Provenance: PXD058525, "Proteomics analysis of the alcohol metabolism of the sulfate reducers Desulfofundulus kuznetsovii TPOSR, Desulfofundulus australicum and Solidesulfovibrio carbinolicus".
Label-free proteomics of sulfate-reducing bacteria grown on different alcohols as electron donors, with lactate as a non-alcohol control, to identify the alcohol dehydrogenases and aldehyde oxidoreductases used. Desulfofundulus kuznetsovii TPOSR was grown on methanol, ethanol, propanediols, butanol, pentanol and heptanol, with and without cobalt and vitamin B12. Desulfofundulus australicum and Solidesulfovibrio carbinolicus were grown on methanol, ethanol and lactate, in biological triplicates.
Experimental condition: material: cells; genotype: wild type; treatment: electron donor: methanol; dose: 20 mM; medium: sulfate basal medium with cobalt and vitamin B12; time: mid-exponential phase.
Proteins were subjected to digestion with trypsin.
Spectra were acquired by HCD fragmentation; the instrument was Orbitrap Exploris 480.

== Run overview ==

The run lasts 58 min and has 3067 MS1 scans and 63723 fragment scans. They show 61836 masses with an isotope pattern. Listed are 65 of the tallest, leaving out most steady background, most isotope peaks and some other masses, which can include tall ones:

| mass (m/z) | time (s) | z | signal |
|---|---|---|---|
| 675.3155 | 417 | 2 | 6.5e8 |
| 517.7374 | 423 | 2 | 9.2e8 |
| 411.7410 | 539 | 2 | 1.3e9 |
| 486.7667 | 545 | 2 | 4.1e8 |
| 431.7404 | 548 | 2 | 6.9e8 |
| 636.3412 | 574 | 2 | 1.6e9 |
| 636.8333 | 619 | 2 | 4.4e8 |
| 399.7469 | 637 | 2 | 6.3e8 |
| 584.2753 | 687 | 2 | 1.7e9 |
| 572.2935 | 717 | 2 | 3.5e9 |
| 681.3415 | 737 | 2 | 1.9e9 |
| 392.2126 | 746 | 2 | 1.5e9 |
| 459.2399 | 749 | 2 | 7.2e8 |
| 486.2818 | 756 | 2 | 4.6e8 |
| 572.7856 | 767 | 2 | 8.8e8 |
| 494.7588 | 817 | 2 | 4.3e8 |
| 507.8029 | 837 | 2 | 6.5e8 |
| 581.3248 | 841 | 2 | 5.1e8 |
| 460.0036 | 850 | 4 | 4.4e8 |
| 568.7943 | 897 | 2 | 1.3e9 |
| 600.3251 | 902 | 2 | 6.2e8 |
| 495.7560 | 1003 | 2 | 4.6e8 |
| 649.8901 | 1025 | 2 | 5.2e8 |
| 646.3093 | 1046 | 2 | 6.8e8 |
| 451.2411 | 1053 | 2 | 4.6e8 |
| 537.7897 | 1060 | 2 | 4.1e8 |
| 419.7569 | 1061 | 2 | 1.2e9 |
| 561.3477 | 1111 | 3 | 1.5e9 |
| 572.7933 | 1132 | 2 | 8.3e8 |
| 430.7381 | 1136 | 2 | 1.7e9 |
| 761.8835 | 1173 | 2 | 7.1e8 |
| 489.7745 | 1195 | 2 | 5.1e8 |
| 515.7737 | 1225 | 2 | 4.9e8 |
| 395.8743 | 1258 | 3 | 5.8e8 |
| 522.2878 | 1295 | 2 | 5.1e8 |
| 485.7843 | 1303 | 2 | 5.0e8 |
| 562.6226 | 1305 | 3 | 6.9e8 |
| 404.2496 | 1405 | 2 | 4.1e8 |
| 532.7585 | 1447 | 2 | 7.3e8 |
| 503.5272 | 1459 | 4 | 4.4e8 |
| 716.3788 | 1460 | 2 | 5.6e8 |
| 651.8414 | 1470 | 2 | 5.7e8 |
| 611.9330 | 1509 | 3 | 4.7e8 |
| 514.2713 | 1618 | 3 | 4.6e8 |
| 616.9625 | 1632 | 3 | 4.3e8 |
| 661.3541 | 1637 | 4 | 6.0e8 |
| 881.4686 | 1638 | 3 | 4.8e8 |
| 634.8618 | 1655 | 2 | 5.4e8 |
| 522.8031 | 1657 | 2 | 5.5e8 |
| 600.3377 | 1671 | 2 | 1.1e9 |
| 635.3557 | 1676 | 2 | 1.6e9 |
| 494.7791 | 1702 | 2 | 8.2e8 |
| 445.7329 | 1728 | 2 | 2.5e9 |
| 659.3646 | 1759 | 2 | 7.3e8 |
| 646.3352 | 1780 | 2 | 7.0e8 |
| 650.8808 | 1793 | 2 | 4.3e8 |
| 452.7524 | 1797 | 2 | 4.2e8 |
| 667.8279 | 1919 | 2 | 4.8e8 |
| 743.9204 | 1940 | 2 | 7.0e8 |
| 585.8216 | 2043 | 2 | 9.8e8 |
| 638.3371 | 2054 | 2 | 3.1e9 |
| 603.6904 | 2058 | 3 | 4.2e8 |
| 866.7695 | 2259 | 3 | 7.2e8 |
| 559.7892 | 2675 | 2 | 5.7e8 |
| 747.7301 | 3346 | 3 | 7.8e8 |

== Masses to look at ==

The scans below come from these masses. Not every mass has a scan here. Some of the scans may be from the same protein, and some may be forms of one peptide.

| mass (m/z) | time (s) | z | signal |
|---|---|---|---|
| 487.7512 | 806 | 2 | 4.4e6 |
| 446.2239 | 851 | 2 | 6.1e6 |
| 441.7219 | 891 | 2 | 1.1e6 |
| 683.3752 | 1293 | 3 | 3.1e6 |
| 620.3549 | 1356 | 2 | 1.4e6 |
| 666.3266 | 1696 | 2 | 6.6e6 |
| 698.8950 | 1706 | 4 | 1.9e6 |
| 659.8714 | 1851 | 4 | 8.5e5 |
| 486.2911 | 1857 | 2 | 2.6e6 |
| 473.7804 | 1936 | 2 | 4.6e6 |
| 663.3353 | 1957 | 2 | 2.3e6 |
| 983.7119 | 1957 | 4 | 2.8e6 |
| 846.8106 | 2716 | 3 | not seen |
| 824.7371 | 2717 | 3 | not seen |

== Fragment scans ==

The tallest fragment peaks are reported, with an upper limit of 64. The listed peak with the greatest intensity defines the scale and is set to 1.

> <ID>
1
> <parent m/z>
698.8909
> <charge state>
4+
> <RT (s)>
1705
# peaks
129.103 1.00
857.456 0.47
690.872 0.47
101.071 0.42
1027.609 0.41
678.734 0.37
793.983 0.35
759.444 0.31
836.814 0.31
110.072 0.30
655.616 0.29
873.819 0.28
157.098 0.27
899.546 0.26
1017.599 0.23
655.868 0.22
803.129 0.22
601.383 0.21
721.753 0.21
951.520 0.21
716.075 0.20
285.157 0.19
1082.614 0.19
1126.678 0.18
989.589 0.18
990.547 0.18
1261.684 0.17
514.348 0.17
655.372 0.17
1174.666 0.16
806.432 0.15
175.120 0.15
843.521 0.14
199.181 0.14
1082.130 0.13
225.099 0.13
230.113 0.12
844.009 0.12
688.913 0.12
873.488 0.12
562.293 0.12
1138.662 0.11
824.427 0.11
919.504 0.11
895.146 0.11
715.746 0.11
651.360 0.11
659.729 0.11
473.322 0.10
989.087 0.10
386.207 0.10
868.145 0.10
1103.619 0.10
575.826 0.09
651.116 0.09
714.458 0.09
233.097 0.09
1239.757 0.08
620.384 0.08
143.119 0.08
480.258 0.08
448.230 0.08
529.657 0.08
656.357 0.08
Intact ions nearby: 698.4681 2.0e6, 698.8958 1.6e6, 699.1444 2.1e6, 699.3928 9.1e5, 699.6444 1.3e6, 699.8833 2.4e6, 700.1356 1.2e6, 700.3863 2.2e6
Candidates:
  GVQTMIEGPGHVPLHLVQGQIQGIKR - 99%
Fragment ions:
129.103 a2
101.071 Imm-Q
1027.609 y9
678.734 y19³⁺
793.983 y14²⁺
759.444 y21³⁺
836.814 y23³⁺
110.072 Imm-H
873.819 b25³⁺ iso1
157.098 b2
899.546 y8
1017.599 y19²⁺
803.129 y22³⁺
601.383 y5
721.753 y20³⁺
285.157 b3
1126.678 y10
989.589 y18²⁺ iso1
175.120 y1
843.521 y15²⁺
1082.130 y20²⁺
688.913 y12²⁺
873.488 b25³⁺
1138.662 y21²⁺
659.729 y18³⁺
473.322 y4
989.087 y18²⁺
386.207 b4
714.458 y6
233.097 int TM
1239.757 y11
620.384 y11²⁺
529.657 y14³⁺

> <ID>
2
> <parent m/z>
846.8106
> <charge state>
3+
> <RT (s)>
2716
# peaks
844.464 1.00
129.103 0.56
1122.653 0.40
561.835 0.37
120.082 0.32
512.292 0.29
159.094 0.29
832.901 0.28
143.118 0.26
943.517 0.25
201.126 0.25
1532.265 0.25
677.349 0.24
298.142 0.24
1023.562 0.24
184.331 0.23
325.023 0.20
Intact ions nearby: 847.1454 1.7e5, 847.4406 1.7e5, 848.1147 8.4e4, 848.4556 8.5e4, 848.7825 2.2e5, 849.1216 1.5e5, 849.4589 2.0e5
Candidates:
  IRTEPVDLVVLATGMVPTTAIGER - 60%
  other - 40%
Fragment ions:
844.464 y8
1122.653 b10
561.835 b10²⁺
512.292 b9²⁺
943.517 y9

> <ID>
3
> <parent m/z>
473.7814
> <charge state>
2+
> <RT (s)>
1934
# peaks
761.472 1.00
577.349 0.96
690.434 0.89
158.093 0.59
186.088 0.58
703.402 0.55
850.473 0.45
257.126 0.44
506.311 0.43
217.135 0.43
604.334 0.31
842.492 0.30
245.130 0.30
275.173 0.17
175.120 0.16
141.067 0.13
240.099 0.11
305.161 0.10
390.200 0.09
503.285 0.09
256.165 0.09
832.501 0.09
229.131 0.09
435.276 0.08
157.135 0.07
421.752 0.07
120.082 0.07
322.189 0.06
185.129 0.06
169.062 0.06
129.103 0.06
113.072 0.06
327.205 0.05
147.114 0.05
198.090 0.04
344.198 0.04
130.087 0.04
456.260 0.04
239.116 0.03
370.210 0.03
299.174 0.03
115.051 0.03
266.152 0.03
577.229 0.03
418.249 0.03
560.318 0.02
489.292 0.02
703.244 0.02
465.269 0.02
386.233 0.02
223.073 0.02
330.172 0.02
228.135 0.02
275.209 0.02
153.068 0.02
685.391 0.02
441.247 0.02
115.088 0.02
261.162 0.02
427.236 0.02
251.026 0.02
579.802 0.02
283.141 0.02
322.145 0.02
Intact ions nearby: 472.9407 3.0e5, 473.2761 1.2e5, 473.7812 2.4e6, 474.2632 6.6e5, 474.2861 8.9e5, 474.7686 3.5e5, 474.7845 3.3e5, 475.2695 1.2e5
Candidates:
  NAALAAIFR - 99%
Fragment ions:
761.472 y7
577.349 y5
690.434 y6
158.093 a2
186.088 b2
257.126 b3
506.311 y4
175.120 y1
240.099 b3-NH3
305.161 y2-NH3
256.165 int AAL
832.501 y8
229.131 a3
435.276 y3
157.135 int AL-CO
120.082 Imm-F
322.189 y2
185.129 int AL
169.062 b2-NH3
327.205 int AALA
239.116 b3-H2O
370.210 b4
418.249 y3-NH3
560.318 y5-NH3
465.269 precursor-NH3²⁺
441.247 b5
261.162 int IF

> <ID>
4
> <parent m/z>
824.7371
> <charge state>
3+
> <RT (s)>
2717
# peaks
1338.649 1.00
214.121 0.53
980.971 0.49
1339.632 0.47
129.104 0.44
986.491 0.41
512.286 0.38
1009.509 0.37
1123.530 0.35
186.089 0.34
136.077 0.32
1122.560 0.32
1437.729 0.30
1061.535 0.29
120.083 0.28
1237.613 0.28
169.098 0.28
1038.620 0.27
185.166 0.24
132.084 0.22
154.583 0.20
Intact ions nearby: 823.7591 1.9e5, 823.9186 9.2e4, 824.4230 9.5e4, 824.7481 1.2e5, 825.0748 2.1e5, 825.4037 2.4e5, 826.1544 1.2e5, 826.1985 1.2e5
Candidates:
  VNANIGTSMFVTDLSMEMEKVR - 90%
Fragment ions:
1338.649 y11
214.121 b2
980.971 y17²⁺
512.286 b5
186.089 int NA
1122.560 y9
1437.729 y12
120.083 Imm-F
1237.613 y10

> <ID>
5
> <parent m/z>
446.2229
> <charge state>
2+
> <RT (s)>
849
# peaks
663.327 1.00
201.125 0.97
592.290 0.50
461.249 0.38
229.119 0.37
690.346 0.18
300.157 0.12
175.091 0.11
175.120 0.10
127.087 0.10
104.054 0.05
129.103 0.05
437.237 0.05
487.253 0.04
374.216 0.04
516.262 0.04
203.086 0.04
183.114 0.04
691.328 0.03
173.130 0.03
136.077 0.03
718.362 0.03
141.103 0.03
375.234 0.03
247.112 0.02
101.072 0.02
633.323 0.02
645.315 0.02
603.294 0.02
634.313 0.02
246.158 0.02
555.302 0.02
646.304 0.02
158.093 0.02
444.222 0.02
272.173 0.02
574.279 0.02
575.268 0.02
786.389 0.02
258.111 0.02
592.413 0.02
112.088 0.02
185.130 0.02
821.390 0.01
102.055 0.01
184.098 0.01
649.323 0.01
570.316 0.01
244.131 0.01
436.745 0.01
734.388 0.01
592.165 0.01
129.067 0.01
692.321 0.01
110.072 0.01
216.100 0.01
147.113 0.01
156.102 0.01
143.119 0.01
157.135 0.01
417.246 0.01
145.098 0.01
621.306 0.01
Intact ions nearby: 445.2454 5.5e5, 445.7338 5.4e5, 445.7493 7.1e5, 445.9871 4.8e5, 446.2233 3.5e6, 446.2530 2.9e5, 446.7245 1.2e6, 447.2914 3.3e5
Candidates:
  DLAMSQAR - 99%
Fragment ions:
663.327 y6
201.125 a2
592.290 y5
461.249 y4
229.119 b2
300.157 b3
175.091 int AM-CO
175.120 y1
104.054 Imm-M
374.216 y3
203.086 int AM
101.072 Imm-Q
645.315 y6-H2O
246.158 y2
646.304 y6-NH3
158.093 y1-NH3
444.222 y4-NH3
574.279 y5-H2O
575.268 y5-NH3
112.088 Imm-R-NH3
185.130 int LA
216.100 int SQ
157.135 int LA-CO
Probably mixed in: RIMDSIR, 2+, precursor 445.75. Ions: y3 375.234, b4 516.262, b5 603.294, y5 621.306, y6 734.388

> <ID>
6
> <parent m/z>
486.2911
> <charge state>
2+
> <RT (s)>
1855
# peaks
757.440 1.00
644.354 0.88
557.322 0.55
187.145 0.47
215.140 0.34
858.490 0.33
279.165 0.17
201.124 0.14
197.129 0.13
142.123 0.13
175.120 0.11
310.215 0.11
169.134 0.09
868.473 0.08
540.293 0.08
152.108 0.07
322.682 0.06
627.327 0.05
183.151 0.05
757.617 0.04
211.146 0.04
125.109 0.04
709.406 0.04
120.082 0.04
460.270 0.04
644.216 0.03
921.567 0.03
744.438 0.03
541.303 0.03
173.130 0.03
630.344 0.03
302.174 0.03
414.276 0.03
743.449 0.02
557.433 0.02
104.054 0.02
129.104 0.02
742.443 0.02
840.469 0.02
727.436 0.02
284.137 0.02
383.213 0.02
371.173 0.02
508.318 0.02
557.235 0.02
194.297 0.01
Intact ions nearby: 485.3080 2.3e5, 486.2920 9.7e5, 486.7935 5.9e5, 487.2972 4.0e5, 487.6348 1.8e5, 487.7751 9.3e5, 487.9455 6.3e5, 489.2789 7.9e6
Candidates:
  LTISPWVR - 99%
Fragment ions:
757.440 y6
644.354 y5
557.322 y4
187.145 a2
215.140 b2
858.490 y7
279.165 y4²⁺
201.124 int IS
197.129 b2-H2O
175.120 y1
310.215 b3-H2O
540.293 y4-NH3
322.682 y5²⁺
627.327 y5-NH3
460.270 y3
173.130 int IS-CO
302.174 int TIS
383.213 int PWV
371.173 int SPW

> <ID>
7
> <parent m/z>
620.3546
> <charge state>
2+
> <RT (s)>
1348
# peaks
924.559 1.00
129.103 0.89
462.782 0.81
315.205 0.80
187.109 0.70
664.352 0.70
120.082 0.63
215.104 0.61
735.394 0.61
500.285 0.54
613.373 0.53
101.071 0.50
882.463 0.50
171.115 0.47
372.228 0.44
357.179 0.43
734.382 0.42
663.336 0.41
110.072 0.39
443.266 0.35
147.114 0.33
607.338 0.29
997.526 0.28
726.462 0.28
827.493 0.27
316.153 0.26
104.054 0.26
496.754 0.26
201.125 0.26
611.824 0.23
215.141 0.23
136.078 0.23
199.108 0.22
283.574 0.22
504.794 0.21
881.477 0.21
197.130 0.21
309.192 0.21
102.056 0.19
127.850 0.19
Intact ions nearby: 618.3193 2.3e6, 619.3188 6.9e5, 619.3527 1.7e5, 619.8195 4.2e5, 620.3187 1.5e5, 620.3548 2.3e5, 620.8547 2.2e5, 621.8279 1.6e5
Candidates:
  DVTPTIIGQPAK - 99%
Fragment ions:
924.559 y9
129.103 y1-H2O
462.782 y9²⁺
315.205 y3
187.109 a2
215.104 b2
500.285 y5
613.373 y6
101.071 Imm-Q
171.115 int IG
443.266 y4
147.114 y1
726.462 y7
316.153 b3
201.125 y2-NH3
215.141 int TI
199.108 int TP
504.794 y10-NH3²⁺
197.130 int TI-H2O

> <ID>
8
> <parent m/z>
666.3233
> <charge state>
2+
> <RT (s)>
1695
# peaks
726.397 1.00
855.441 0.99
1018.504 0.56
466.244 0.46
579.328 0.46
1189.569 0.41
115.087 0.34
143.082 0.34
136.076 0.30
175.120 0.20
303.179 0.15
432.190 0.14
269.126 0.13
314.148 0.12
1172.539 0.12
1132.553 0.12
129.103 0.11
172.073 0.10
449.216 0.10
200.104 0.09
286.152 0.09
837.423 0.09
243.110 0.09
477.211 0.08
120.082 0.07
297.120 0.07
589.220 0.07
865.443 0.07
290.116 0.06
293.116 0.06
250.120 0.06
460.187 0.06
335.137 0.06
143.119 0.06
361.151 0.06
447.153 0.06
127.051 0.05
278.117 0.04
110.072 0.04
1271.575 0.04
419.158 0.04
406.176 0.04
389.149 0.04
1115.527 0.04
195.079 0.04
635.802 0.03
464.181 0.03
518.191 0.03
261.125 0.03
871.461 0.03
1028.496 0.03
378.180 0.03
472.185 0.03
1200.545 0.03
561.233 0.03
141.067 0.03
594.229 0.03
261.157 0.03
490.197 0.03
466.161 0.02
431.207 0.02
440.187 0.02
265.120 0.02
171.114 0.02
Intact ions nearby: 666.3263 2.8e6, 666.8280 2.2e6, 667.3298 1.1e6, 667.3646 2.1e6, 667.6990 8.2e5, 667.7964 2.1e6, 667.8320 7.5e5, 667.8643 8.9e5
Candidates:
  AAGNYEFLYQR - 99%
Fragment ions:
726.397 y5
855.441 y6
1018.504 y7
466.244 y3
579.328 y4
1189.569 y9
115.087 a2
143.082 b2
136.076 Imm-Y
175.120 y1
303.179 y2
314.148 b4
1172.539 y9-NH3
1132.553 y8
172.073 int GN
449.216 y3-NH3
200.104 b3
286.152 y2-NH3
837.423 y6-H2O
243.110 int AGN
477.211 b5
120.082 Imm-F
297.120 b4-NH3
293.116 int YE
250.120 int NY-CO
460.187 b5-NH3
335.137 int GNY
278.117 int NY
406.176 int AGNY
1115.527 y8-NH3
464.181 int GNYE
440.187 int YEF
265.120 int YE-CO

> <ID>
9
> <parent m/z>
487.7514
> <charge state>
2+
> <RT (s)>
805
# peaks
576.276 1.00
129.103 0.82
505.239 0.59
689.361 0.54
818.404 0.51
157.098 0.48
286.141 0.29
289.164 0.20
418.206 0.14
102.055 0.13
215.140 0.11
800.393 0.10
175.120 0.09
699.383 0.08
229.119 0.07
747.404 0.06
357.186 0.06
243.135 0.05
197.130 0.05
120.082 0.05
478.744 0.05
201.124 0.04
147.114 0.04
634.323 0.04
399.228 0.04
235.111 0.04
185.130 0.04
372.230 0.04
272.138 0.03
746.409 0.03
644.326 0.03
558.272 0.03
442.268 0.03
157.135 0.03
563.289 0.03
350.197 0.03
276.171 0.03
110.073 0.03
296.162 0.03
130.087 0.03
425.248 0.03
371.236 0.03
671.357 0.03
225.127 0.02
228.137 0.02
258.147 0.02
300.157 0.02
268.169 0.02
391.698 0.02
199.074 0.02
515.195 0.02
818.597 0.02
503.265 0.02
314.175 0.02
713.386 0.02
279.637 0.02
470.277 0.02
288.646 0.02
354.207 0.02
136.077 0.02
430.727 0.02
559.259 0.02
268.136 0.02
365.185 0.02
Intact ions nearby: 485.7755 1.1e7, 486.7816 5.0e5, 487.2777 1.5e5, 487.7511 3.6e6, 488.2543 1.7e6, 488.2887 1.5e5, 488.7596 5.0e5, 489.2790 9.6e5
Candidates:
  GVELASEGGR - 99%
Fragment ions:
576.276 y6
129.103 a2
505.239 y5
689.361 y7
818.404 y8
157.098 b2
286.141 b3
289.164 y3
418.206 y4
102.055 Imm-E
215.140 int EL-CO
175.120 y1
229.119 int VE
243.135 int EL
478.744 precursor-H2O²⁺
201.124 int VE-CO
399.228 b4
185.130 int LA
272.138 y3-NH3
558.272 y6-H2O
157.135 int LA-CO
296.162 int ELA-H2O
671.357 y7-H2O
225.127 int EL-H2O
258.147 a3
314.175 int ELA
279.637 y6-H2O²⁺

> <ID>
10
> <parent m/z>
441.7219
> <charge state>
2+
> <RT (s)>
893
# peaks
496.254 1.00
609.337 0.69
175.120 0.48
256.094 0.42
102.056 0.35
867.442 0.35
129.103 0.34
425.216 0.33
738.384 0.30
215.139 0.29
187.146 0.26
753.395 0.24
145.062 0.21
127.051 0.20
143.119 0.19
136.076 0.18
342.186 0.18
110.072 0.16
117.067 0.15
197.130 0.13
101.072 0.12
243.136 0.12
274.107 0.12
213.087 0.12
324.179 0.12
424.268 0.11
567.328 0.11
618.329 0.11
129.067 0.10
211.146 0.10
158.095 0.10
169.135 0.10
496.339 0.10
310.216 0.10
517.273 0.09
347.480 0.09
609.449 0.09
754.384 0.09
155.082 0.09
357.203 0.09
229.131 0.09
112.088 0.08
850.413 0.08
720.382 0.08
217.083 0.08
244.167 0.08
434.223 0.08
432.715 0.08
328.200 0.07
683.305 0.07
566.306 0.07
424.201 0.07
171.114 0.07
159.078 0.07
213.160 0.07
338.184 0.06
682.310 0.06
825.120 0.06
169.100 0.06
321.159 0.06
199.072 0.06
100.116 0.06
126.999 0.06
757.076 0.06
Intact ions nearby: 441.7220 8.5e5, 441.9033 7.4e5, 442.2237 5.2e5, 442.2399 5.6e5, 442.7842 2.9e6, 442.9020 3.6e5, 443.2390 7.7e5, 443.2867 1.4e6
Candidates:
  GSELASYR - 99%
Fragment ions:
496.254 y4
609.337 y5
175.120 y1
256.094 b3-H2O
102.056 Imm-E
425.216 y3
738.384 y6
215.139 int EL-CO
145.062 b2
127.051 b2-H2O
136.076 Imm-Y
117.067 a2
243.136 int EL
274.107 b3
158.095 y1-NH3
112.088 Imm-R-NH3
217.083 int SE
432.715 precursor-H2O²⁺
159.078 int AS
338.184 y2
321.159 y2-NH3
199.072 int SE-H2O

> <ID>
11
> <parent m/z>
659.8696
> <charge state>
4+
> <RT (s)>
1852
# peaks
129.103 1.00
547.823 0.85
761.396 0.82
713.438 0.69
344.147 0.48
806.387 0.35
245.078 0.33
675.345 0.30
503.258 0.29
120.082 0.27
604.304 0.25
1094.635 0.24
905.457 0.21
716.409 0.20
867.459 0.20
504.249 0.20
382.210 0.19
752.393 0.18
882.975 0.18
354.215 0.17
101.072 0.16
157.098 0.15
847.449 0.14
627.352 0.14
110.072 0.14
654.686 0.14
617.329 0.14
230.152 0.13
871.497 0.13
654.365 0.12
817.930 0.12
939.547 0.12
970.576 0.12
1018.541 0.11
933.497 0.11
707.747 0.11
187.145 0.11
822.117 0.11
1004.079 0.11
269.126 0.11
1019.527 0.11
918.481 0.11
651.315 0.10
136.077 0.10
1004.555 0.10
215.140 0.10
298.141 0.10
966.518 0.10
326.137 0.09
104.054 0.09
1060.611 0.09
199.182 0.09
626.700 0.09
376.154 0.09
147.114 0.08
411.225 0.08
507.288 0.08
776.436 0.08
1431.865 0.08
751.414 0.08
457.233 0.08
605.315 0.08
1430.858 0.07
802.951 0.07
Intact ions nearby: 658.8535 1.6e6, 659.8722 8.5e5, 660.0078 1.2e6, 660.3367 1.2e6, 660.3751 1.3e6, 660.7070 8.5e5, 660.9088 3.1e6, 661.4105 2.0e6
Relative to scan 1, this peptide measures about 156.09 Da lighter. The peaks in common include scan 1's b2. Shifted by that mass, divided by the ion's charge: scan 1's y10 to 970.576 (y9 here), y19²⁺ to 939.547 (y18²⁺ here), y19³⁺ to 626.700 (y18³⁺ here), y21²⁺ to 1060.611 (y20²⁺ here).
Candidates:
  GVQTMIEGPGHVPLHLVQGQIQGIK - 90%
Fragment ions:
129.103 a2
101.072 Imm-Q
157.098 b2
110.072 Imm-H
939.547 y18²⁺
970.576 y9
104.054 Imm-M
1060.611 y20²⁺
626.700 y18³⁺
147.114 y1
1431.865 y13 iso1
1430.858 y13
Probably mixed in: EDVIPYDKLVMATGSSPR, 3+, precursor 660.01. Ions: b2 245.078, b3 344.147, b4 457.233, y5 503.258, y7 675.345, y8 806.387, y9 905.457, y10 1018.541

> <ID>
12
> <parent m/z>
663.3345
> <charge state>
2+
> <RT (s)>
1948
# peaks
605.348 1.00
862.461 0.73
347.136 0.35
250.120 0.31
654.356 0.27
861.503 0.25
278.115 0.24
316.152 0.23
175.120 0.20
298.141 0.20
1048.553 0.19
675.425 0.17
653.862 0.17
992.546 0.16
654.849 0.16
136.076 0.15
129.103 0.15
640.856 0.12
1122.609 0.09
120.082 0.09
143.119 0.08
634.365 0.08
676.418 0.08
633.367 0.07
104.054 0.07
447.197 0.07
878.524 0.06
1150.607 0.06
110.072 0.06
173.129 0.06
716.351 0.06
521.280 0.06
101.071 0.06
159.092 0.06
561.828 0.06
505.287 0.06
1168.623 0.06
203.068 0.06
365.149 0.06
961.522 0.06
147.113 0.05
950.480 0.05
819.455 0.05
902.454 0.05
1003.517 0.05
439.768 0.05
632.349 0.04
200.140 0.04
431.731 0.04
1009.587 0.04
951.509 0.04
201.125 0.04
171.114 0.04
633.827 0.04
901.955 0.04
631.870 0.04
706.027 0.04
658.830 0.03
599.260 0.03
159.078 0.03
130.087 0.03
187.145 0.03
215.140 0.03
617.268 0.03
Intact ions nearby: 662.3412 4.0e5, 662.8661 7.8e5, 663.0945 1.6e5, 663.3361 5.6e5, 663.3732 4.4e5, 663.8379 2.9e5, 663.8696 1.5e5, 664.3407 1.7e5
Candidates:
  NYSVPMIGSMVK - 99%
Fragment ions:
862.461 y8
347.136 b3-H2O
250.120 a2
278.115 b2
1048.553 y10
136.076 Imm-Y
129.103 y1-H2O
634.365 y6
104.054 Imm-M
521.280 y5
365.149 b3
961.522 y9
147.113 y1
431.731 y8²⁺
130.087 y1-NH3

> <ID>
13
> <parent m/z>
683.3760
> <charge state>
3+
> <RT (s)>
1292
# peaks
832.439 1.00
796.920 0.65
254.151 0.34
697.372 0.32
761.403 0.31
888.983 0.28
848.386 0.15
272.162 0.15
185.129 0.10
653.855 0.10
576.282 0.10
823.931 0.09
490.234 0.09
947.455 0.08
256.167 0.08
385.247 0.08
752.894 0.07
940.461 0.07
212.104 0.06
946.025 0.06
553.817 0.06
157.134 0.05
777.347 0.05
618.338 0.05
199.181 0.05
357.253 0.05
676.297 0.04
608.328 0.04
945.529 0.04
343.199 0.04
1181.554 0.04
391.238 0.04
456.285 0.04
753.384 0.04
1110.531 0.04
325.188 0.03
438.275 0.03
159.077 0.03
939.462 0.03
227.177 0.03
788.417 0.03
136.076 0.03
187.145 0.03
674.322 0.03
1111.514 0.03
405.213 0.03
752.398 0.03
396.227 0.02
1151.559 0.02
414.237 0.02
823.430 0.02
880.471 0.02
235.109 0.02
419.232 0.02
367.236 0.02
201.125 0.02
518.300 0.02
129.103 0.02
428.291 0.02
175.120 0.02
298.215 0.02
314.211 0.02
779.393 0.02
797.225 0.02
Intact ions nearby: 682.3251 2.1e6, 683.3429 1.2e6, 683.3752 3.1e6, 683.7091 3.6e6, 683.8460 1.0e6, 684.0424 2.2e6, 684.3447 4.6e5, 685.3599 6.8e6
Candidates:
  ASLIAAQSAETALGRPHAAGR - 99%
Fragment ions:
832.439 y17²⁺
796.920 y16²⁺
254.151 b3-H2O
697.372 y14²⁺
761.403 y15²⁺
888.983 y18²⁺
272.162 b3
185.129 int IA
653.855 y13²⁺
823.931 y17-NH3²⁺
256.167 int IAA
385.247 b4
752.894 y15-NH3²⁺
946.025 y19²⁺ iso1
553.817 y11²⁺
157.134 int IA-CO
618.338 y12²⁺
199.181 int LI-CO
357.253 a4
608.328 y6
945.529 y19²⁺
343.199 int TALG
456.285 b5
438.275 b5-H2O
159.077 b2
227.177 int LI
752.398 y15-H2O²⁺
823.430 y17-H2O²⁺
880.471 y18-NH3²⁺
367.236 b4-H2O
201.125 int SL
428.291 a5
175.120 y1
298.215 int LIA
314.211 int SLI

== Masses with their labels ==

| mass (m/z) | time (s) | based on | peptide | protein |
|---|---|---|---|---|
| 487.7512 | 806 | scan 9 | GVELASEGGR | Phosphomethylpyrimidine synthase (A0A4P6HJ78) |
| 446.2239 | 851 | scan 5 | DLAMSQAR | Phosphomethylpyrimidine synthase (A0A4P6HJ78) |
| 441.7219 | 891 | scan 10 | GSELASYR | Putative adenylylsulfate reductase-associated electron transfer protein QmoB (A0A1M6L585) |
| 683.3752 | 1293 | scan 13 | ASLIAAQSAETALGRPHAAGR | Phosphomethylpyrimidine synthase (A0A4P6HJ78) |
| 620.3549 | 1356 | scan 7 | DVTPTIIGQPAK | Phosphomethylpyrimidine synthase (A0A4P6HJ78) |
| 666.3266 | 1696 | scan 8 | AAGNYEFLYQR | Putative adenylylsulfate reductase-associated electron transfer protein QmoB (A0A1M6L585) |
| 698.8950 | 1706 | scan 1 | GVQTMIEGPGHVPLHLVQGQIQGIKR | Phosphomethylpyrimidine synthase (A0A4P6HJ78) |
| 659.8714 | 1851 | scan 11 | GVQTMIEGPGHVPLHLVQGQIQGIK | Phosphomethylpyrimidine synthase (A0A4P6HJ78) |
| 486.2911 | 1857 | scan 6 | LTISPWVR | Putative adenylylsulfate reductase-associated electron transfer protein QmoB (A0A1M6L585) |
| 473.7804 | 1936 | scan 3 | NAALAAIFR | Phosphomethylpyrimidine synthase (A0A4P6HJ78) |
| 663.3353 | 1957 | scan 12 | NYSVPMIGSMVK | a variant or close relative of Putative adenylylsulfate reductase-associated electron transfer protein QmoB (A0A1M6L585) |
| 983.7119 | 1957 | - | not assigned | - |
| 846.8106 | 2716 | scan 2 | IRTEPVDLVVLATGMVPTTAIGER (uncertain) | Putative adenylylsulfate reductase-associated electron transfer protein QmoB (A0A1M6L585), if the peptide is right |
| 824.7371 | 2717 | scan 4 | VNANIGTSMFVTDLSMEMEKVR | Phosphomethylpyrimidine synthase (A0A4P6HJ78) |

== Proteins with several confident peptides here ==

- Scans 1, 3, 4, 5, 7, 9, 11 and 13: 8 peptides of Phosphomethylpyrimidine synthase (C3Y92_06490, A0A4P6HJ78, Solidesulfovibrio carbinolicus). These scans cover residues 7-15, 51-62, 65-86, 172-181, 261-286 and 350-378 of its 437 residues.
- Scans 6, 8, 10 and 12: 4 peptides of Putative adenylylsulfate reductase-associated electron transfer protein QmoB (SAMN02745219_03060, A0A1M6L585, Desulfofundulus thermosubterraneus) or of its close relatives. Scan 2 may belong here too.